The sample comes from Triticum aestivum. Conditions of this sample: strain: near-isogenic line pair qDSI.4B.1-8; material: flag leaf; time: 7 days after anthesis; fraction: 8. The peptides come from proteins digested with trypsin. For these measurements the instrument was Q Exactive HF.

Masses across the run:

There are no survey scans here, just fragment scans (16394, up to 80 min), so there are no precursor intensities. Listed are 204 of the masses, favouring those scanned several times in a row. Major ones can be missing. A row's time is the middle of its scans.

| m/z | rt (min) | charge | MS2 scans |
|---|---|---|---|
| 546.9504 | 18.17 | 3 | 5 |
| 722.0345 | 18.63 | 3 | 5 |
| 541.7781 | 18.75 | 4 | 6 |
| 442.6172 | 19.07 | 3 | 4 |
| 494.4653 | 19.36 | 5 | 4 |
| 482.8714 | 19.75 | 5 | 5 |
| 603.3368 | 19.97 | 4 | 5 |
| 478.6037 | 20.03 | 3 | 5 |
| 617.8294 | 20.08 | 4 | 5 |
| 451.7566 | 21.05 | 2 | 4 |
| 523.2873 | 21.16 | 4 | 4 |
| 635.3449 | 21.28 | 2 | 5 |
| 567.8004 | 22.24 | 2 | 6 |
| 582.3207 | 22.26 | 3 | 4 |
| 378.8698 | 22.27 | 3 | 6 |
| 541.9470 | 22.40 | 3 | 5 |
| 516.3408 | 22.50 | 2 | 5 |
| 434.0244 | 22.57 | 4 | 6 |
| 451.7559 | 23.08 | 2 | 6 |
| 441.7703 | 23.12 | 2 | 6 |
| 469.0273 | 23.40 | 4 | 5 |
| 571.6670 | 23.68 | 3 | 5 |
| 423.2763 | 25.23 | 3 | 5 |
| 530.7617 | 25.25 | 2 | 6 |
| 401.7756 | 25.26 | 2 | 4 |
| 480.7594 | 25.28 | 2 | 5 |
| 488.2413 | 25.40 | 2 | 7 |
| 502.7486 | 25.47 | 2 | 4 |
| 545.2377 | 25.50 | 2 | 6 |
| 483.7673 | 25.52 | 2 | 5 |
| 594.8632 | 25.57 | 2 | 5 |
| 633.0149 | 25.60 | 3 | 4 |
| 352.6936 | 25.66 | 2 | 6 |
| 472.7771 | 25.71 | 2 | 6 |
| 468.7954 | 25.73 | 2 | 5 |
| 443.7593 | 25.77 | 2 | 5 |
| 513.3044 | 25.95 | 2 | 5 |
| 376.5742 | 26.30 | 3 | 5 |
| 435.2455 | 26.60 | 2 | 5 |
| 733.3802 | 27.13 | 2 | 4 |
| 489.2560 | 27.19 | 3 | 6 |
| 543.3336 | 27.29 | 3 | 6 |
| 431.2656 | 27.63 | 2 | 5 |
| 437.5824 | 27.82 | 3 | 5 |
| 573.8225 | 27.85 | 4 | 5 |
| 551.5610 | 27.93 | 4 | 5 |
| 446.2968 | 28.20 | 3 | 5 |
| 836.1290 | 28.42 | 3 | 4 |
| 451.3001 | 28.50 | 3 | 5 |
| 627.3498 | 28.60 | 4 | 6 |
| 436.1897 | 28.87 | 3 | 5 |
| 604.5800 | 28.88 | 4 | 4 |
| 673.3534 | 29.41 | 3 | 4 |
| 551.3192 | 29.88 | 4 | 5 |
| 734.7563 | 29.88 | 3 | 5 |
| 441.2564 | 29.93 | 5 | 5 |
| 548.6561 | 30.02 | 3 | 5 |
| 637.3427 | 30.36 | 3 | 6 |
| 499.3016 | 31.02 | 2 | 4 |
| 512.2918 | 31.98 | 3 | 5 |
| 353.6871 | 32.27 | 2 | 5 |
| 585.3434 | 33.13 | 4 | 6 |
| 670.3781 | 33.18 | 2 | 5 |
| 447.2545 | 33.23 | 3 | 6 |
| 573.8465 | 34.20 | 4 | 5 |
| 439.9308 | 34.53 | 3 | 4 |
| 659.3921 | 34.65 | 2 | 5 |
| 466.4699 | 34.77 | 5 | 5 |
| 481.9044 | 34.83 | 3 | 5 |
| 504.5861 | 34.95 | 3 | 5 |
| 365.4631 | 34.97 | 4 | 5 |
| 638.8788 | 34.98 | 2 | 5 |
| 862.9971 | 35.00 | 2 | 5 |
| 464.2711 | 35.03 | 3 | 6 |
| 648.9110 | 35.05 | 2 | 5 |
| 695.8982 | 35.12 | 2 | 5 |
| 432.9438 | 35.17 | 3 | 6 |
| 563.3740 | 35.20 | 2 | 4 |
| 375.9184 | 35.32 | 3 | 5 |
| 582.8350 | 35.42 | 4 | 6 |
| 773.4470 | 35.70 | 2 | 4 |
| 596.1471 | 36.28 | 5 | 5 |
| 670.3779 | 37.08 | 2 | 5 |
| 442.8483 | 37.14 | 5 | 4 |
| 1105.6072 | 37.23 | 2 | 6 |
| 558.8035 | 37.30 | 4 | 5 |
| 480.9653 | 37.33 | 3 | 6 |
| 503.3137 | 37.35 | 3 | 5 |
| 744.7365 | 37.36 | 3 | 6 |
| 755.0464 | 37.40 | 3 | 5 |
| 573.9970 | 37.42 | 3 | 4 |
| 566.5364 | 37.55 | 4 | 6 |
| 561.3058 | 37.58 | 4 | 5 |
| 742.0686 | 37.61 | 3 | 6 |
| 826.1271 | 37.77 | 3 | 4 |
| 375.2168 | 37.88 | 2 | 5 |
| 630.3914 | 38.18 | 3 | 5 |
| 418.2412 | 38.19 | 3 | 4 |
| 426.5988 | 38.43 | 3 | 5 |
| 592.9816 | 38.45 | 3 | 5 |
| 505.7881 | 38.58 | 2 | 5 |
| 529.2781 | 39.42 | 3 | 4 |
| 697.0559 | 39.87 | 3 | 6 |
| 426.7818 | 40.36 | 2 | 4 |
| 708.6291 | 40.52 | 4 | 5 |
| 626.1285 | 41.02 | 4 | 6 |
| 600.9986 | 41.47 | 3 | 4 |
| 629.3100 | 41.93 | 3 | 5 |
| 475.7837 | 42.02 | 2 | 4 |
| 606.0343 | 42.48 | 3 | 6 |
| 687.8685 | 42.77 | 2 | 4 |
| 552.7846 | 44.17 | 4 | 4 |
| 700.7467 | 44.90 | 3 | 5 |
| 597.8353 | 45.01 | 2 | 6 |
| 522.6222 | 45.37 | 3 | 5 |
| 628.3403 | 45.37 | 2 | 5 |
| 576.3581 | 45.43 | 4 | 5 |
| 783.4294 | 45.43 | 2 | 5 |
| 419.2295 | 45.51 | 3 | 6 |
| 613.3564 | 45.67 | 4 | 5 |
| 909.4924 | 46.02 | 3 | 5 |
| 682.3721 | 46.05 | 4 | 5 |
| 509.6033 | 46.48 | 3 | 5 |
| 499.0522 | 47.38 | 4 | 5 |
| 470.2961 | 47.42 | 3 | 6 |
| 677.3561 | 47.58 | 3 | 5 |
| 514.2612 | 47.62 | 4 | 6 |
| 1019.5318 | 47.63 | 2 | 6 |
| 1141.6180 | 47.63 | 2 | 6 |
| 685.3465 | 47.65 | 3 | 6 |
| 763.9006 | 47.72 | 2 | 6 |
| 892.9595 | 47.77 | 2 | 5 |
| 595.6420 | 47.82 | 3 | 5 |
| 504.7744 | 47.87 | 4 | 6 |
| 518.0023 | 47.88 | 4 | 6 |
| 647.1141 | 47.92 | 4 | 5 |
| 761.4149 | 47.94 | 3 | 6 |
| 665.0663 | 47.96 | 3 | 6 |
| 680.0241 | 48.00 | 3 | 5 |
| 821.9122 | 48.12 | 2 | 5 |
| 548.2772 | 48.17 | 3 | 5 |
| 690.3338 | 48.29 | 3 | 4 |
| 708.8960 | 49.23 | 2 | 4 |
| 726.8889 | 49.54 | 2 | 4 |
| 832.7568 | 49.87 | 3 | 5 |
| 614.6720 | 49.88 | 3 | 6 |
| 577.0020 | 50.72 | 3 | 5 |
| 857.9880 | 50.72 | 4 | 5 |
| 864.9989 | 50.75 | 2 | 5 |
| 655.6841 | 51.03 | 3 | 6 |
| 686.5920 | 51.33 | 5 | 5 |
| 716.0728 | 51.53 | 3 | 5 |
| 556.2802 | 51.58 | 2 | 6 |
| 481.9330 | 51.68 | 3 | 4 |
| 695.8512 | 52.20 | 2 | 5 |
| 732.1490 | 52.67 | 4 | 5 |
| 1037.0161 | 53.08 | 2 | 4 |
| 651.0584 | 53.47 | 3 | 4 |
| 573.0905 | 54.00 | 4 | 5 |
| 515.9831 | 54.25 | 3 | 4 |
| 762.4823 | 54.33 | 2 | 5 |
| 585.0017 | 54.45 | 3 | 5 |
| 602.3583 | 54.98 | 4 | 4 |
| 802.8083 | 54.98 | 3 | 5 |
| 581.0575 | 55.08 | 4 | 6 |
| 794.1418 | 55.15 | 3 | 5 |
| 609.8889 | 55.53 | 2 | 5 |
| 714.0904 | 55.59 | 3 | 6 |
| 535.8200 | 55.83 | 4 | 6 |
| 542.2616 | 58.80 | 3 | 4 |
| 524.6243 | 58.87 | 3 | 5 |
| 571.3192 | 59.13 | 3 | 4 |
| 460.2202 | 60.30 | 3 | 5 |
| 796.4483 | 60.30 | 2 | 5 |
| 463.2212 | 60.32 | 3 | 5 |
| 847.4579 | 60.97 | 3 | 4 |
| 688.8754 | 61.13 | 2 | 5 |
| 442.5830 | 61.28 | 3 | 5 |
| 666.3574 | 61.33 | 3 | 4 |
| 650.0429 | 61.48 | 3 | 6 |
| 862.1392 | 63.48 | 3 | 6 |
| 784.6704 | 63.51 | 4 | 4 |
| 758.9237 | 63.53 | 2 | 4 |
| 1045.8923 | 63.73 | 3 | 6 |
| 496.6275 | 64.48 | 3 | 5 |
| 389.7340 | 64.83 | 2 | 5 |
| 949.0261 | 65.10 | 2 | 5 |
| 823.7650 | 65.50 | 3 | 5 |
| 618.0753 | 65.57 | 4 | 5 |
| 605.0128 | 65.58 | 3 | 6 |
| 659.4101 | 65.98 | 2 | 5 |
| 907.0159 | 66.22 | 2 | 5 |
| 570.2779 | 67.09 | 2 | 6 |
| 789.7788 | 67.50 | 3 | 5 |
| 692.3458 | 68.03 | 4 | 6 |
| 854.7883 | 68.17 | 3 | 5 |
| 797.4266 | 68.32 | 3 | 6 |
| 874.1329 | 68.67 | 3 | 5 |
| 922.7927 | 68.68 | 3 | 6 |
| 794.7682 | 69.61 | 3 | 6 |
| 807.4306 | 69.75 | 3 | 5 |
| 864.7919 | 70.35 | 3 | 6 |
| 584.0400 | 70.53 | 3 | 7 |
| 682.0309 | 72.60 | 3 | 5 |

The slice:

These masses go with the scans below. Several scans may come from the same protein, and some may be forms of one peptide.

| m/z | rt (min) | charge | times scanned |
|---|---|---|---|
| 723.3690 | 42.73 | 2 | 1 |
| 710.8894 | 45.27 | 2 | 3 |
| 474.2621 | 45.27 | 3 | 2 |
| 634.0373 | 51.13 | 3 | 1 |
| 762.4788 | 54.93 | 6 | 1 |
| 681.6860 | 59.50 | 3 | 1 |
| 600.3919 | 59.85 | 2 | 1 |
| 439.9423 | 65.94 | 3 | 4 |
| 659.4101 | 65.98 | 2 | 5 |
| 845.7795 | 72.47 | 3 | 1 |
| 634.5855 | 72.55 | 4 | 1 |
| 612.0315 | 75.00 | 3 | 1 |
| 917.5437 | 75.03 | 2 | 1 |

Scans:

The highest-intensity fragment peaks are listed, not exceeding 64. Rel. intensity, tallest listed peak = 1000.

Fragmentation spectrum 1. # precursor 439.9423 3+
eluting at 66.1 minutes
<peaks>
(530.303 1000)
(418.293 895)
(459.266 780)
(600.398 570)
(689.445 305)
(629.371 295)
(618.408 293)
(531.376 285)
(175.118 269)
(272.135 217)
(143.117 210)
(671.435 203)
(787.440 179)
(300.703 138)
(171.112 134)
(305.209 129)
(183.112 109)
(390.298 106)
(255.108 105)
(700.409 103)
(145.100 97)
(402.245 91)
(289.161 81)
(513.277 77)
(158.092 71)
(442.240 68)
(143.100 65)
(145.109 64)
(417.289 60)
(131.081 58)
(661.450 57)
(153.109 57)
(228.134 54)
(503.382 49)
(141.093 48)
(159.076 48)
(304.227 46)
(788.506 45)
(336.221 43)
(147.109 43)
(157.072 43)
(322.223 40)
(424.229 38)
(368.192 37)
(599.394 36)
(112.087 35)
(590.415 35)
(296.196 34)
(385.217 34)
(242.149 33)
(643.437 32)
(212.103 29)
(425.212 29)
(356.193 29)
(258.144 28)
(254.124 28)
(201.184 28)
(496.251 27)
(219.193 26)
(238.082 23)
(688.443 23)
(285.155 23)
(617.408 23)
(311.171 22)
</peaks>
Peak identities:
mz,ion
175.12,y1 +R
289.16,y2 +N
402.25,y3 +L
459.27,y4 +G
530.30,y5 +A
629.37,y6 +V
700.41,y7 +A
787.44,y8 +S
418.29,b1 +[iTRAQ8plex]-L
531.38,b2 +L
618.41,b3 +S
689.45,b4 +A
158.09,y1-NH3
272.14,y2-NH3
385.22,y3-NH3
442.24,y4-NH3
513.28,y5-NH3
600.40,b3-H2O
671.44,b4-H2O
390.30,a1
503.38,a2
590.42,a3
661.45,a4
131.08,int. SA-CO
143.12,int. AV-CO
159.08,int. SA
171.11,int. AV
228.13,int. LN
242.15,int. AVA
258.14,int. SAV
285.16,int. GLN
356.19,int. AGLN
112.09,imm(R-NH3)
Peptide candidates:
  [iTRAQ8plex]-LLSAVAGLNR (0.99)
Source protein: Plastid lipid-associated protein/fibrillin conserved domain-containing protein (CAMPLR22A2D_LOCUS1332, A0A9R1JEG3)

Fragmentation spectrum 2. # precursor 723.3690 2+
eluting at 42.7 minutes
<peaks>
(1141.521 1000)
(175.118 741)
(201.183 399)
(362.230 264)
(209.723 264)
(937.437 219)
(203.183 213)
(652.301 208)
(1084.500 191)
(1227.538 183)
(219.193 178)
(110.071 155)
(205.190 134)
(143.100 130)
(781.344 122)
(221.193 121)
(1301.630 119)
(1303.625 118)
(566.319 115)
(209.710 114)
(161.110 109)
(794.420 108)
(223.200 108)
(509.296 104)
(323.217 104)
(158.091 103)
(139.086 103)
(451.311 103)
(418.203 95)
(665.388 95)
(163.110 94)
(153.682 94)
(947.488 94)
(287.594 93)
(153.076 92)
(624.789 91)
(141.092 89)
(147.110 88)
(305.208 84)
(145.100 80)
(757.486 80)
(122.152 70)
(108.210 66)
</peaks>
Peak identities:
mz,ion
175.12,y1 +R
418.20,y4 +GAD
652.30,y6 +SF
781.34,y7 +E
937.44,y9 +GV
1084.50,y10 +F
362.23,b1 +[iTRAQ8plex]-G
509.30,b2 +F
566.32,b3 +G
665.39,b4 +V
794.42,b5 +E
158.09,y1-NH3
Peptide candidates:
  [iTRAQ8plex]-GFGVESFGADR (0.99)
Source protein: Pyruvate dehydrogenase E1 component subunit alpha (CFC21_093731, A0A9R1MVP0)

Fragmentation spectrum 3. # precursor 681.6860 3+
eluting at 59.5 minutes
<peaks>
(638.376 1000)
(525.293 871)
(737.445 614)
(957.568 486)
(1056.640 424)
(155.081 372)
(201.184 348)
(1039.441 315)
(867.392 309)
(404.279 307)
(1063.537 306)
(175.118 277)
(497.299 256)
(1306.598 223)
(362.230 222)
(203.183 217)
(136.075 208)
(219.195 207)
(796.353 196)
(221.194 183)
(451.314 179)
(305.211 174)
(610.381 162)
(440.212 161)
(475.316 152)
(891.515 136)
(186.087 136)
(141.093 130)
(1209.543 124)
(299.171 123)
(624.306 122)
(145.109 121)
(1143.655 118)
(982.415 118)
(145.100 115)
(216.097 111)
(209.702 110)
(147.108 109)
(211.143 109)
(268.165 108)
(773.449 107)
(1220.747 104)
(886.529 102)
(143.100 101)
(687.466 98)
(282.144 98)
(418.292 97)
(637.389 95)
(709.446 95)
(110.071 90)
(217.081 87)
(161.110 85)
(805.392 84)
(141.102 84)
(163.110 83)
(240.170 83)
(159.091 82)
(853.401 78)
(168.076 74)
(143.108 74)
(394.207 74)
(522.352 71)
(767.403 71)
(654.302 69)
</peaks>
Peak identities:
mz,ion
624.31,y5
796.35,y7 +GD
867.39,y8 +A
982.42,y9 +D
1039.44,y10 +G
1209.54,y12 +GL
1306.60,y13 +P
362.23,b1 +[iTRAQ8plex]-G
525.29,b2 +Y
638.38,b3 +I
737.45,b4 +V
891.52,b6 +PG
216.10,y2-H2O
217.08,y2-NH3
497.30,a2
610.38,a3
709.45,a4
155.08,int. PG
268.17,int. PGL
440.21,int. PGLGD
136.08,imm(Y)
305.21,whole tag
Peptide candidates:
  [iTRAQ8plex]-GYIVPGLGDAGDRSFNT (0.99)
Source protein: uracil phosphoribosyltransferase (CFC21_012545, A0A9R1DQA8)

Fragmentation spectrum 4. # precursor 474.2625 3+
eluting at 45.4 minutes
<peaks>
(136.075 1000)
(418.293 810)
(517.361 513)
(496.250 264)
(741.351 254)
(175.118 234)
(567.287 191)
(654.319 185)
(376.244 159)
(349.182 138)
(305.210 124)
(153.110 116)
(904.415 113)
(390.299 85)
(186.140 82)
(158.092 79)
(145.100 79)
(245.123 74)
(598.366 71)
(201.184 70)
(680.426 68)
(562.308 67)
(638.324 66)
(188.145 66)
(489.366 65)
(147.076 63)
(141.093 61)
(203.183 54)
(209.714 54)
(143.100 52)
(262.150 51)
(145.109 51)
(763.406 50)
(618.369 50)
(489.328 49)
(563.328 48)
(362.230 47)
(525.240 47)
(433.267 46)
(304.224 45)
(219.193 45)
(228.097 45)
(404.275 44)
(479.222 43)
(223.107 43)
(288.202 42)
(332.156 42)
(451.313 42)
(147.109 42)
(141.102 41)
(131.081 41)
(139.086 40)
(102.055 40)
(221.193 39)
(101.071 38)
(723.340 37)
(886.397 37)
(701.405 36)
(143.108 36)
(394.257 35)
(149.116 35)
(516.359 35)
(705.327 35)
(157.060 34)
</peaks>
Peak identities:
mz,ion
175.12,y1 +R
262.15,y2 +S
349.18,y3 +S
496.25,y4 +F
567.29,y5 +A
654.32,y6 +S
741.35,y7 +S
904.42,y8 +Y
418.29,b1 +[iTRAQ8plex]-L
517.36,b2 +V
680.43,b3 +Y
158.09,y1-NH3
245.12,y2-NH3
332.16,y3-NH3
479.22,y4-NH3
723.34,y7-H2O
886.40,y8-H2O
390.30,a1
489.37,a2
136.08,imm(Y)
305.21,whole tag
Peptide candidates:
  [iTRAQ8plex]-LVYSSAFSSR (0.99)
Source protein: Plastid lipid-associated protein/fibrillin conserved domain-containing protein (CAMPLR22A2D_LOCUS1332, A0A9R1JEG3)

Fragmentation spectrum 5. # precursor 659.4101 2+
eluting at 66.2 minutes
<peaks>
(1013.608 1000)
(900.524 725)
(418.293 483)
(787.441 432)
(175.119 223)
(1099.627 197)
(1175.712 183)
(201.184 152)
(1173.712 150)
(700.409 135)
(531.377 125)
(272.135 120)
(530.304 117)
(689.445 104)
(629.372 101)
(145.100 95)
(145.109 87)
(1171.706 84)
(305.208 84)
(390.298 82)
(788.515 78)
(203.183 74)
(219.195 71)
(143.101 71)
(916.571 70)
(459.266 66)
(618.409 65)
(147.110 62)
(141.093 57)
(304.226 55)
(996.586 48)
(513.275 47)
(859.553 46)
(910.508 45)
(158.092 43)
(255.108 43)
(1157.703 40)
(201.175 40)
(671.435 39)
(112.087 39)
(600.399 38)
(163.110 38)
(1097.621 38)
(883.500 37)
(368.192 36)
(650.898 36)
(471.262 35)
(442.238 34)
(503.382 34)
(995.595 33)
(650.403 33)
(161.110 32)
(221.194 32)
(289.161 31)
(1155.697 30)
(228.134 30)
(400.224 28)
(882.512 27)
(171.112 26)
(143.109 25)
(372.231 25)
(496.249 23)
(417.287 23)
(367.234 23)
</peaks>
The same neutral mass as scan 1, at another charge and at about the same time. Shared peaks include that scan's b4, y1, y2, y4, y5, y6, y7 and y8.
Peak identities:
mz,ion
175.12,y1 +R
289.16,y2 +N
459.27,y4 +GL
530.30,y5 +A
629.37,y6 +V
700.41,y7 +A
787.44,y8 +S
900.52,y9 +L
418.29,b1 +[iTRAQ8plex]-L
531.38,b2 +L
618.41,b3 +S
689.45,b4 +A
788.52,b5 +V
859.55,b6 +A
916.57,b7 +G
158.09,y1-NH3
272.14,y2-NH3
442.24,y4-NH3
513.28,y5-NH3
882.51,y9-H2O
883.50,y9-NH3
600.40,b3-H2O
671.44,b4-H2O
390.30,a1
503.38,a2
650.40,precursor-H2O++
650.90,precursor-NH3++
171.11,int. AV
228.13,int. LN
112.09,imm(R-NH3)
Peptide candidates:
  [iTRAQ8plex]-LLSAVAGLNR (0.99)
Source protein: Plastid lipid-associated protein/fibrillin conserved domain-containing protein (CAMPLR22A2D_LOCUS1332, A0A9R1JEG3)

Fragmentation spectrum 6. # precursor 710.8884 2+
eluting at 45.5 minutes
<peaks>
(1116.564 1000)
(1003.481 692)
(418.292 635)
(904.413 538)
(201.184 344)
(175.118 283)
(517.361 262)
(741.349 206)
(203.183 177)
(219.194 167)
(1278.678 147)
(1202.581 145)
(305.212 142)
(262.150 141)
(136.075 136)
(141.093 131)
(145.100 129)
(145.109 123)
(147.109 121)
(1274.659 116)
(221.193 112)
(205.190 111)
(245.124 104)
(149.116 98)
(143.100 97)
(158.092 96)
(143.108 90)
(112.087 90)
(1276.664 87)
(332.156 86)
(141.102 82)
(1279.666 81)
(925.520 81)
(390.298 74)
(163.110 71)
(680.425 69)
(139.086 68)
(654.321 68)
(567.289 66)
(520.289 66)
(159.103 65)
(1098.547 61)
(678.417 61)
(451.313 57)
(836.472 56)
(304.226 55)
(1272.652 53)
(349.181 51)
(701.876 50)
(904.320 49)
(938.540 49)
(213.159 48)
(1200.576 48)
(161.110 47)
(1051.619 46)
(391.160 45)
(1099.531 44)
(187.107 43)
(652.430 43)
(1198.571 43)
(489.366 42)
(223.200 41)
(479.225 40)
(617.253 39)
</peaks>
Same neutral mass as scan 4, in a different charge state and at about the same time. Shared peaks include scan 4's b3, y1, y2, y3, y5, y6, y7 and y8.
Peak identities:
mz,ion
175.12,y1 +R
262.15,y2 +S
349.18,y3 +S
567.29,y5 +AF
654.32,y6 +S
741.35,y7 +S
904.41,y8 +Y
1003.48,y9 +V
418.29,b1 +[iTRAQ8plex]-L
517.36,b2 +V
680.43,b3 +Y
925.52,b6 +SSA
158.09,y1-NH3
245.12,y2-NH3
332.16,y3-NH3
479.23,y4-NH3
836.47,b5-H2O
390.30,a1
489.37,a2
652.43,a3
701.88,precursor-H2O++
112.09,imm(R-NH3)
136.08,imm(Y)
305.21,whole tag
Peptide candidates:
  [iTRAQ8plex]-LVYSSAFSSR (0.99)
Source protein: Plastid lipid-associated protein/fibrillin conserved domain-containing protein (CAMPLR22A2D_LOCUS1332, A0A9R1JEG3)

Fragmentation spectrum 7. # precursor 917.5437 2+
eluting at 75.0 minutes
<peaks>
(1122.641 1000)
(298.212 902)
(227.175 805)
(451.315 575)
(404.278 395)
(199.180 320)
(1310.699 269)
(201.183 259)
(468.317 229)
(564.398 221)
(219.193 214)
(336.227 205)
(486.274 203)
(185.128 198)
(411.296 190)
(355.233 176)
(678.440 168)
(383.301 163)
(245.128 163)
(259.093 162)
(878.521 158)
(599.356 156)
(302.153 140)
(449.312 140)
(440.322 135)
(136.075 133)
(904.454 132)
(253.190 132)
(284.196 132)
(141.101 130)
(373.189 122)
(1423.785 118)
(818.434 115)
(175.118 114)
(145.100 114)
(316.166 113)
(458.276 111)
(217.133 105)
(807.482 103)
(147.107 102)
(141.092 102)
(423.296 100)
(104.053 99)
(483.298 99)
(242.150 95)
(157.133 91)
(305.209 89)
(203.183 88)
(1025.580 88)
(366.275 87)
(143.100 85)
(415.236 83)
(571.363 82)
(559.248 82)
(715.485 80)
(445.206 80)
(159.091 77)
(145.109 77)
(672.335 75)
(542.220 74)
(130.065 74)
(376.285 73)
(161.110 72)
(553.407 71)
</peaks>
Peak identities:
mz,ion
451.32,y1 +K[iTRAQ8plex]
564.40,y2 +I
678.44,y3 +N
807.48,y4 +E
878.52,y5 +A
1025.58,y6 +F
1122.64,y7 +P
1310.70,y9 +GM
1423.79,y10 +L
227.18,b2 +LL
298.21,b3 +A
411.30,b4 +L
199.18,a2
383.30,a4
157.13,int. LA-CO
185.13,int. LA
217.13,int. PF-CO
245.13,int. PF
284.20,int. LLG
302.15,int. LGM
316.17,int. PFA
355.23,int. ALLG
415.24,int. LLGM
445.21,int. PFAE
559.25,int. PFAEN
672.34,int. PFAENI
104.05,imm(M)
305.21,whole tag
Peptide candidates:
  LLALLGMPFAENIK[iTRAQ8plex] (0.99)
Source protein: Large ribosomal subunit protein uL5c (CFC21_059389, A0A9R1GQM5)

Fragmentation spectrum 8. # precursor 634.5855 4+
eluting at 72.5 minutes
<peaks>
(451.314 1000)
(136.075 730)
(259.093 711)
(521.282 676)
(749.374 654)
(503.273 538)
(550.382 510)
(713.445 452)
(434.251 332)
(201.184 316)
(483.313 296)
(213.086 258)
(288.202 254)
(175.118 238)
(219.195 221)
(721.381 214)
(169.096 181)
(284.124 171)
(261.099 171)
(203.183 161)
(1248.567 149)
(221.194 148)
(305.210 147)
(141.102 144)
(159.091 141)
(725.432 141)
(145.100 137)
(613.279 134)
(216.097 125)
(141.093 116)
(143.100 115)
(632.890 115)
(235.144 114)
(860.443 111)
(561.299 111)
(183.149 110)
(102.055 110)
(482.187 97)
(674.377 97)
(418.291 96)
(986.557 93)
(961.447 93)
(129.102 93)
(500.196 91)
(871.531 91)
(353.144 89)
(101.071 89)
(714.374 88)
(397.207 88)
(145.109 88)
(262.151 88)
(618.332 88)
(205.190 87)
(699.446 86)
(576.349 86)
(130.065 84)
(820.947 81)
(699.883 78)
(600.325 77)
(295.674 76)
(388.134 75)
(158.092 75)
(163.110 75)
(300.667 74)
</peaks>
Peak identities:
mz,ion
451.31,y1 +K[iTRAQ8plex]
550.38,y2 +V
713.45,y3 +Y
434.25,b1 +[iTRAQ8plex]-E
521.28,b2 +S
618.33,b3 +P
749.37,b4 +M
961.45,b6 +PD
1248.57,b9 +ASE
503.27,b2-H2O
600.33,b3-H2O
721.38,a4
213.09,int. PD
216.10,int. TN
284.12,int. PDA
500.20,int. PDASE
613.28,int. PDASEL
102.06,imm(E)
136.08,imm(Y)
305.21,whole tag
Peptide candidates:
  [iTRAQ8plex]-ESPMPDASELFTNVYVK[iTRAQ8plex] (0.99)
Source protein: Pyruvate dehydrogenase E1 component subunit alpha (CFC21_093731, A0A9R1MVP0)

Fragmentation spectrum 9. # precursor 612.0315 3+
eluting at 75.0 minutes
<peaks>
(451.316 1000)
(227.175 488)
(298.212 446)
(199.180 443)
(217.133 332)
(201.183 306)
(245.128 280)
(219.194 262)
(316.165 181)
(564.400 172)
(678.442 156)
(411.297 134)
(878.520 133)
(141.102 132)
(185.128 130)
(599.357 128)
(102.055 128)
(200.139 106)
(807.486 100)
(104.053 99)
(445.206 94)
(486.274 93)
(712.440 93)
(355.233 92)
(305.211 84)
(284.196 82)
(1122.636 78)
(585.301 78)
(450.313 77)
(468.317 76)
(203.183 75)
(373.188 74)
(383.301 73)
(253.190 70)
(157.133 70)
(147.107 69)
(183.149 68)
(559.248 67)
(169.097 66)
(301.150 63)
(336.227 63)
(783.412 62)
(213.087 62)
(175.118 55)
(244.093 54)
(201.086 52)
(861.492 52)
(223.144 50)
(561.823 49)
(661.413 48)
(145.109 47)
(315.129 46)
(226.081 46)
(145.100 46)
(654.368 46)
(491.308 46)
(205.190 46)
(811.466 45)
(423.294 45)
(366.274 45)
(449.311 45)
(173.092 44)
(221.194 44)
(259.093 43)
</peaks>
Same neutral mass as scan 7, at another charge and at about the same time. Shared peaks include scan 7's b3, b4, y1, y2, y3, y4, y5 and y7.
Peak identities:
mz,ion
451.32,y1 +K[iTRAQ8plex]
564.40,y2 +I
678.44,y3 +N
807.49,y4 +E
878.52,y5 +A
1122.64,y7 +PF
561.82,y7++
227.18,b2 +LL
298.21,b3 +A
411.30,b4 +L
712.44,b7 +LGM
661.41,y3-NH3
861.49,y5-NH3
199.18,a2
383.30,a4
157.13,int. LA-CO
173.09,int. AE-CO
185.13,int. LA
201.09,int. AE
217.13,int. PF-CO
226.08,int. EN-H2O
244.09,int. EN
245.13,int. PF
284.20,int. LLG
315.13,int. AEN
316.17,int. PFA
355.23,int. ALLG
445.21,int. PFAE
559.25,int. PFAEN
102.06,imm(E)
104.05,imm(M)
305.21,whole tag
Peptide candidates:
  LLALLGMPFAENIK[iTRAQ8plex] (0.99)
Source protein: Large ribosomal subunit protein uL5c (CFC21_059389, A0A9R1GQM5)

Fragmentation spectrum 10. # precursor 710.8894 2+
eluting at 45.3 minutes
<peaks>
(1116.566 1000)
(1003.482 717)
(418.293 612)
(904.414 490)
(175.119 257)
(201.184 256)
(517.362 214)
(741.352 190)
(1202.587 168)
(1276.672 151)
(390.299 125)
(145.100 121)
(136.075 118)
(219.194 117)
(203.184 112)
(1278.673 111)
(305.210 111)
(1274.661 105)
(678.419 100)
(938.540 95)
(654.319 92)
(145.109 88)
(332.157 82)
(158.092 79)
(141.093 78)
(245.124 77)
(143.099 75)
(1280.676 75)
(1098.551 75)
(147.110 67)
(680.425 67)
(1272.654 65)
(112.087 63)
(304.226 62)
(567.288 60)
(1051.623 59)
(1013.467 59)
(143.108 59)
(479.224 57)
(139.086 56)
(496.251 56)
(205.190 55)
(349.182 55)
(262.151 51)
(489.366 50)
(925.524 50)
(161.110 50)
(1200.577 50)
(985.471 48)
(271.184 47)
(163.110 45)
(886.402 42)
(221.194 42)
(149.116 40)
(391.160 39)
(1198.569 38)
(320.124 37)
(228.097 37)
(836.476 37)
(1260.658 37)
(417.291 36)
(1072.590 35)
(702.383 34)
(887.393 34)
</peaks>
The same neutral mass as scan 4, at another charge and at about the same time. Recurring here: that scan's y1, y2, y3, y4, y5, y6, y7 and y8.
Peak identities:
mz,ion
175.12,y1 +R
262.15,y2 +S
349.18,y3 +S
496.25,y4 +F
567.29,y5 +A
654.32,y6 +S
741.35,y7 +S
904.41,y8 +Y
1003.48,y9 +V
418.29,b1 +[iTRAQ8plex]-L
517.36,b2 +V
680.43,b3 +Y
925.52,b6 +SSA
1072.59,b7 +F
158.09,y1-NH3
245.12,y2-NH3
332.16,y3-NH3
479.22,y4-NH3
886.40,y8-H2O
887.39,y8-NH3
985.47,y9-H2O
836.48,b5-H2O
390.30,a1
489.37,a2
702.38,precursor-NH3++
112.09,imm(R-NH3)
136.08,imm(Y)
305.21,whole tag
Peptide candidates:
  [iTRAQ8plex]-LVYSSAFSSR (0.99)
Source protein: Plastid lipid-associated protein/fibrillin conserved domain-containing protein (CAMPLR22A2D_LOCUS1332, A0A9R1JEG3)

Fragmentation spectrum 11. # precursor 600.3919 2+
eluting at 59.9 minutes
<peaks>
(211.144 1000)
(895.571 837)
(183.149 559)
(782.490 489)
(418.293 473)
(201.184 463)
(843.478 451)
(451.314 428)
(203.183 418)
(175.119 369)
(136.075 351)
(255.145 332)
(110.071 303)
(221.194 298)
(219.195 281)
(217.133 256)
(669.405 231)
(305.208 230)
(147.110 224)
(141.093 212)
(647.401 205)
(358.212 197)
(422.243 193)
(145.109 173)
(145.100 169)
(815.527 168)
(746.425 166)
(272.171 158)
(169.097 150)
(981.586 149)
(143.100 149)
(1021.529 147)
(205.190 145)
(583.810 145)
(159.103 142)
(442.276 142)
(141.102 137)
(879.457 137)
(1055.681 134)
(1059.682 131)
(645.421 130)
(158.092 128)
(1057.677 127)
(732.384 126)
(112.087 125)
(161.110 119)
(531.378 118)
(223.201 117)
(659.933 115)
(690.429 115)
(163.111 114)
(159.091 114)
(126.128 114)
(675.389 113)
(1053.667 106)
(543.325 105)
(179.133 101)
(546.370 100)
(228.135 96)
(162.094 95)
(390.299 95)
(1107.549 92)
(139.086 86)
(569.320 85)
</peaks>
Peak identities:
mz,ion
175.12,y1 +R
272.17,y2 +P
442.28,y4 +GL
669.41,y6 +NL
782.49,y7 +I
418.29,b1 +[iTRAQ8plex]-L
531.38,b2 +I
645.42,b3 +N
815.53,b5 +LG
158.09,y1-NH3
255.15,y2-NH3
390.30,a1
112.09,imm(R-NH3)
Peptide candidates:
  [iTRAQ8plex]-LINLGLPR (0.99)
Source protein: Large ribosomal subunit protein uL5c (CFC21_059389, A0A9R1GQM5)

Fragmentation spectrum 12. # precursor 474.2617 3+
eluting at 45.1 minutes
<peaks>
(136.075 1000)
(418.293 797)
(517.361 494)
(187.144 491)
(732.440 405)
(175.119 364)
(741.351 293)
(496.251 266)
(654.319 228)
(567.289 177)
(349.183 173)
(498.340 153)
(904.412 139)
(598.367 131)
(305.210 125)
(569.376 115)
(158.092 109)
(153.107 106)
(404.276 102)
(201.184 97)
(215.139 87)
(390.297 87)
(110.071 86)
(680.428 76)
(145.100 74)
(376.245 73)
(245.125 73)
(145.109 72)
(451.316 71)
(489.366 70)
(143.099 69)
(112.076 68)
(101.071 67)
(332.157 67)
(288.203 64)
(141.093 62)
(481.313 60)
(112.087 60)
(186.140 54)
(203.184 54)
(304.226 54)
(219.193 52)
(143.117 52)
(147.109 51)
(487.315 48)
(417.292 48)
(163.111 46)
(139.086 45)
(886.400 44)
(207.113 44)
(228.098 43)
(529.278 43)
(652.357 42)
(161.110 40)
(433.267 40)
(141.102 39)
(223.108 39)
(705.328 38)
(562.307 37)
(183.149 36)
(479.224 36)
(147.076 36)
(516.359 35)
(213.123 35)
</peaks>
Same neutral mass as scan 10, at another charge and at about the same time. Recurring here: that scan's b3, y1, y3, y4, y5, y6, y7 and y8.
Peak identities:
mz,ion
175.12,y1 +R
349.18,y3 +SS
496.25,y4 +F
567.29,y5 +A
654.32,y6 +S
741.35,y7 +S
904.41,y8 +Y
418.29,b1 +[iTRAQ8plex]-L
517.36,b2 +V
680.43,b3 +Y
158.09,y1-NH3
245.13,y2-NH3
332.16,y3-NH3
479.22,y4-NH3
886.40,y8-H2O
390.30,a1
489.37,a2
112.09,imm(R-NH3)
136.08,imm(Y)
305.21,whole tag
Peptide candidates:
  [iTRAQ8plex]-LVYSSAFSSR (0.99)
Source protein: Plastid lipid-associated protein/fibrillin conserved domain-containing protein (CAMPLR22A2D_LOCUS1332, A0A9R1JEG3)

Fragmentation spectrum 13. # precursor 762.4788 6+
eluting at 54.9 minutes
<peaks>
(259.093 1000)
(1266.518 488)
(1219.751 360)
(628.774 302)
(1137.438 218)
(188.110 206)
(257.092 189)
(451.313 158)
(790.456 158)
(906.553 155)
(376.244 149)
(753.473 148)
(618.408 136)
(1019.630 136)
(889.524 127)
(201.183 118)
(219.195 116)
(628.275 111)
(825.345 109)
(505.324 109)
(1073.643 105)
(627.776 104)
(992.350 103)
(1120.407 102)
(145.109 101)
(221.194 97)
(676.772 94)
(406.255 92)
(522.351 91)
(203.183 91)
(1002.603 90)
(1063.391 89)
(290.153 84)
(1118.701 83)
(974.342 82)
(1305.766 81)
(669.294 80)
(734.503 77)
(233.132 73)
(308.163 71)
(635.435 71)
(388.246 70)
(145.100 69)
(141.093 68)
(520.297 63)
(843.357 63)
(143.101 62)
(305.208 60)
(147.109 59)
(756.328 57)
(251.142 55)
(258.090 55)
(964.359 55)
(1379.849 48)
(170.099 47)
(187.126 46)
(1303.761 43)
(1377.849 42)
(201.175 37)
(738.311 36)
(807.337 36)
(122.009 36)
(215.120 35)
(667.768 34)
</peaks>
Peak identities: none made
Peptide candidates: no confident match
Several fragments fit a peptide of similar m/z: [iTRAQ8plex]-TVLGDVLAK[iTRAQ8plex]/2 at m/z 762.48, with y2 522.35, y3 635.44, y4 734.50, b5 790.46, b6 889.52, y6 906.55, y8 1118.70

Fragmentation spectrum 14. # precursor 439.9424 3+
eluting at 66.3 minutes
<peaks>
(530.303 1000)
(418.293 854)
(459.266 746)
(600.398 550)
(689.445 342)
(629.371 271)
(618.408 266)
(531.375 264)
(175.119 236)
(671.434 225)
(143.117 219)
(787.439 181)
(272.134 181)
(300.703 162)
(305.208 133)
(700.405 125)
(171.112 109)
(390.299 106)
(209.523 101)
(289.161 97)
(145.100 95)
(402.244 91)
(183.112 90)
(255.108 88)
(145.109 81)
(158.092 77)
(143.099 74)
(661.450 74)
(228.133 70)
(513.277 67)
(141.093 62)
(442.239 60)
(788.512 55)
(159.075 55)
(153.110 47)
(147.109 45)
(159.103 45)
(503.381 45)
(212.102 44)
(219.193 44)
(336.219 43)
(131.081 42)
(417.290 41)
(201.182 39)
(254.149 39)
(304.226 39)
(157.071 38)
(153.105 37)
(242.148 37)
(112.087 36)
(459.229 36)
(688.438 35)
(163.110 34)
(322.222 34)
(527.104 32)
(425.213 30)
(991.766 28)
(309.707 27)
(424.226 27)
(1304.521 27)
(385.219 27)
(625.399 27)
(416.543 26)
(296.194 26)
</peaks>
The same neutral mass as scan 5, in a different charge state and at about the same time. Recurring here: scan 5's b5, y1, y2, y4, y5, y6, y7 and y8.
Peak identities:
mz,ion
175.12,y1 +R
289.16,y2 +N
402.24,y3 +L
459.27,y4 +G
530.30,y5 +A
629.37,y6 +V
700.41,y7 +A
787.44,y8 +S
418.29,b1 +[iTRAQ8plex]-L
531.38,b2 +L
618.41,b3 +S
689.45,b4 +A
788.51,b5 +V
158.09,y1-NH3
272.13,y2-NH3
385.22,y3-NH3
442.24,y4-NH3
513.28,y5-NH3
600.40,b3-H2O
671.43,b4-H2O
390.30,a1
503.38,a2
661.45,a4
131.08,int. SA-CO
143.12,int. AV-CO
159.08,int. SA
171.11,int. AV
228.13,int. LN
242.15,int. AVA
112.09,imm(R-NH3)
Peptide candidates:
  [iTRAQ8plex]-LLSAVAGLNR (0.99)
Source protein: Plastid lipid-associated protein/fibrillin conserved domain-containing protein (CAMPLR22A2D_LOCUS1332, A0A9R1JEG3)

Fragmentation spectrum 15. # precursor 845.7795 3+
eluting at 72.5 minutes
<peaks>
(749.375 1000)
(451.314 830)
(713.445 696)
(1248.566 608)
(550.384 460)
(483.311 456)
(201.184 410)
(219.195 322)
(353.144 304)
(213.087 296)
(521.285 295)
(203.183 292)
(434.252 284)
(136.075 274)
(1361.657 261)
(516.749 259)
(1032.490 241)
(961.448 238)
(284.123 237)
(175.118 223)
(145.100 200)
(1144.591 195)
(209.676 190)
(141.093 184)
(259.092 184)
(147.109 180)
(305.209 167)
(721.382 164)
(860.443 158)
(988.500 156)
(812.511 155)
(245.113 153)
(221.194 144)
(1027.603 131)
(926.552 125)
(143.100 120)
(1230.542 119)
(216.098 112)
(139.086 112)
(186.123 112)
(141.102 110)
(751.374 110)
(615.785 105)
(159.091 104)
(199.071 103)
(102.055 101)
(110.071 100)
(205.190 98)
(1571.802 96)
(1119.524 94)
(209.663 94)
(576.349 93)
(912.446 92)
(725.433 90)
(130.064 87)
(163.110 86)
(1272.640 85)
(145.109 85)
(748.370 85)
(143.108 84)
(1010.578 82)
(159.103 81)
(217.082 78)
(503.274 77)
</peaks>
Same neutral mass as scan 8, in a different charge state and at about the same time. The peaks in common include scan 8's b1, b2, b4, b6, b9, y1, y2 and y3.
Peak identities:
mz,ion
451.31,y1 +K[iTRAQ8plex]
550.38,y2 +V
713.45,y3 +Y
812.51,y4 +V
926.55,y5 +N
1027.60,y6 +T
434.25,b1 +[iTRAQ8plex]-E
521.29,b2 +S
749.38,b4 +PM
961.45,b6 +PD
1032.49,b7 +A
1119.52,b8 +S
1248.57,b9 +E
1361.66,b10 +L
1010.58,y6-NH3
503.27,b2-H2O
1230.54,b9-H2O
721.38,a4
199.07,int. SE-H2O
213.09,int. PD
216.10,int. TN
217.08,int. SE
284.12,int. PDA
102.06,imm(E)
136.08,imm(Y)
305.21,whole tag
Peptide candidates:
  [iTRAQ8plex]-ESPMPDASELFTNVYVK[iTRAQ8plex] (0.99)
Source protein: Pyruvate dehydrogenase E1 component subunit alpha (CFC21_093731, A0A9R1MVP0)

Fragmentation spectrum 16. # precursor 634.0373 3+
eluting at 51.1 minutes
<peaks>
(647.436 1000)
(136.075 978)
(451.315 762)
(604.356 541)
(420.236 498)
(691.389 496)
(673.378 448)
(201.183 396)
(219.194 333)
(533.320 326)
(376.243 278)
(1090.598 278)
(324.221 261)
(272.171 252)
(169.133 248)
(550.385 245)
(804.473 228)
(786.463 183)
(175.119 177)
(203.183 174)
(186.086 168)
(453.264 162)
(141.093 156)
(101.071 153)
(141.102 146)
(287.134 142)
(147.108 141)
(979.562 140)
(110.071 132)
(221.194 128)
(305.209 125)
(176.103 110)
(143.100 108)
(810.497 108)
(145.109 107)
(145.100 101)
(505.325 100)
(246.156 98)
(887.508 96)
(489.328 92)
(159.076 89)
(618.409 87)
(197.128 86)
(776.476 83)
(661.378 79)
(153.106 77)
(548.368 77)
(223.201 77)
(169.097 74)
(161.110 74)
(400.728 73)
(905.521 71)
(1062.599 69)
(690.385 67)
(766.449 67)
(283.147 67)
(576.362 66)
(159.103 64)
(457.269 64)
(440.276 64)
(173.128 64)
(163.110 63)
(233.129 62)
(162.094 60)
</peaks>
Peak identities:
mz,ion
451.32,y1 +K[iTRAQ8plex]
550.39,y2 +V
647.44,y3 +P
324.22,y3++
810.50,y4 +Y
420.24,b1 +[iTRAQ8plex]-D
533.32,b2 +L
604.36,b3 +A
691.39,b4 +S
804.47,b5 +I
905.52,b6 +T
1090.60,b8 +GQ
673.38,b4-H2O
786.46,b5-H2O
887.51,b6-H2O
505.33,a2
576.36,a3
776.48,a5
1062.60,a8
159.08,int. AS
169.13,int. PV-CO
186.09,int. GQ
197.13,int. PV
287.13,int. TGQ
101.07,imm(Q)
136.08,imm(Y)
305.21,whole tag
Peptide candidates:
  [iTRAQ8plex]-DLASITGQYPVK[iTRAQ8plex] (0.99)
Source protein: Large ribosomal subunit protein uL5c (CFC21_059389, A0A9R1GQM5)

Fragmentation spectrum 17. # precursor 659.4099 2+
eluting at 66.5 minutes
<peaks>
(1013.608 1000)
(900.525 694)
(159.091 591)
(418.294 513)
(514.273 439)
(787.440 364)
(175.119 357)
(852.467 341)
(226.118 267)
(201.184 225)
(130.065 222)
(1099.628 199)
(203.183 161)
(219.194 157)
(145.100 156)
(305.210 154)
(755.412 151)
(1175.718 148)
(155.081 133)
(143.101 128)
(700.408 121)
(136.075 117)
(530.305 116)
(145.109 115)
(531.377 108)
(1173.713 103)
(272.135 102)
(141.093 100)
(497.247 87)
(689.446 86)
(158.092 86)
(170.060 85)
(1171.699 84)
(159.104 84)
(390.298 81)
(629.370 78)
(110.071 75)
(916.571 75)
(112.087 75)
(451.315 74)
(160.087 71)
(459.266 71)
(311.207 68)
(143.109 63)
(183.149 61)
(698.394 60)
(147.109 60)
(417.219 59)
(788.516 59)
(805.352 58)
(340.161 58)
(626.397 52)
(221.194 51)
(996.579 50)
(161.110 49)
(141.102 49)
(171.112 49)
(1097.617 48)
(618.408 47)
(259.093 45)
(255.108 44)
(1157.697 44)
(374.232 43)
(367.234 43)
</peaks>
The same neutral mass as scan 14, at another charge and at about the same time. Recurring here: that scan's b4, b5, y1, y4, y5, y6, y7 and y8.
Peak identities:
mz,ion
175.12,y1 +R
459.27,y4 +GLN
530.31,y5 +A
629.37,y6 +V
700.41,y7 +A
787.44,y8 +S
900.53,y9 +L
418.29,b1 +[iTRAQ8plex]-L
531.38,b2 +L
618.41,b3 +S
689.45,b4 +A
788.52,b5 +V
916.57,b7 +AG
158.09,y1-NH3
272.14,y2-NH3
390.30,a1
112.09,imm(R-NH3)
305.21,whole tag
Peptide candidates:
  [iTRAQ8plex]-LLSAVAGLNR (0.99)
Source protein: Plastid lipid-associated protein/fibrillin conserved domain-containing protein (CAMPLR22A2D_LOCUS1332, A0A9R1JEG3)

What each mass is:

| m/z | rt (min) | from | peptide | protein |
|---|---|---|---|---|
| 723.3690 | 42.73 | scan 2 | [iTRAQ8plex]-GFGVESFGADR | Pyruvate dehydrogenase E1 component subunit alpha (A0A9R1MVP0) |
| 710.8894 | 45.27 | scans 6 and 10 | [iTRAQ8plex]-LVYSSAFSSR | Plastid lipid-associated protein/fibrillin conserved domain-containing protein (A0A9R1JEG3) |
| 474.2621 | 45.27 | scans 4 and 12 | [iTRAQ8plex]-LVYSSAFSSR | Plastid lipid-associated protein/fibrillin conserved domain-containing protein (A0A9R1JEG3) |
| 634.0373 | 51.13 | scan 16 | [iTRAQ8plex]-DLASITGQYPVK[iTRAQ8plex] | Large ribosomal subunit protein uL5c (A0A9R1GQM5) |
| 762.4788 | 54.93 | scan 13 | unknown | - |
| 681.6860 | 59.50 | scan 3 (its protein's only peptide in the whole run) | [iTRAQ8plex]-GYIVPGLGDAGDRSFNT | uracil phosphoribosyltransferase (A0A9R1DQA8) (rests on one peptide) |
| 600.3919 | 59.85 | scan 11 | [iTRAQ8plex]-LINLGLPR | Large ribosomal subunit protein uL5c (A0A9R1GQM5) |
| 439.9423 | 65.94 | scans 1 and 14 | [iTRAQ8plex]-LLSAVAGLNR | Plastid lipid-associated protein/fibrillin conserved domain-containing protein (A0A9R1JEG3) |
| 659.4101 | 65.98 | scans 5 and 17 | [iTRAQ8plex]-LLSAVAGLNR | Plastid lipid-associated protein/fibrillin conserved domain-containing protein (A0A9R1JEG3) |
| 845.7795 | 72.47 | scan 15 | [iTRAQ8plex]-ESPMPDASELFTNVYVK[iTRAQ8plex] | Pyruvate dehydrogenase E1 component subunit alpha (A0A9R1MVP0) |
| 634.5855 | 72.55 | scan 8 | [iTRAQ8plex]-ESPMPDASELFTNVYVK[iTRAQ8plex] | Pyruvate dehydrogenase E1 component subunit alpha (A0A9R1MVP0) |
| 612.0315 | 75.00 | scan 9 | LLALLGMPFAENIK[iTRAQ8plex] | Large ribosomal subunit protein uL5c (A0A9R1GQM5) |
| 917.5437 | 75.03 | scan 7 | LLALLGMPFAENIK[iTRAQ8plex] | Large ribosomal subunit protein uL5c (A0A9R1GQM5) |

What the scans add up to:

- Scans 1, 4, 5, 6, 10, 12, 14 and 17: 2 peptides of Plastid lipid-associated protein/fibrillin conserved domain-containing protein (CAMPLR22A2D_LOCUS1332, A0A9R1JEG3). These scans cover residues 82-91 and 133-142 of its 277 residues.
- Scans 2, 8 and 15: 2 peptides of Pyruvate dehydrogenase E1 component subunit alpha (CFC21_093731, A0A9R1MVP0). These scans cover residues 353-380 of its 388 residues.
- Scans 7, 9, 11 and 16: 3 peptides of Large ribosomal subunit protein uL5c (CFC21_059389, A0A9R1GQM5). These scans cover residues 128-139, 175-182 and 241-254 of its 276 residues.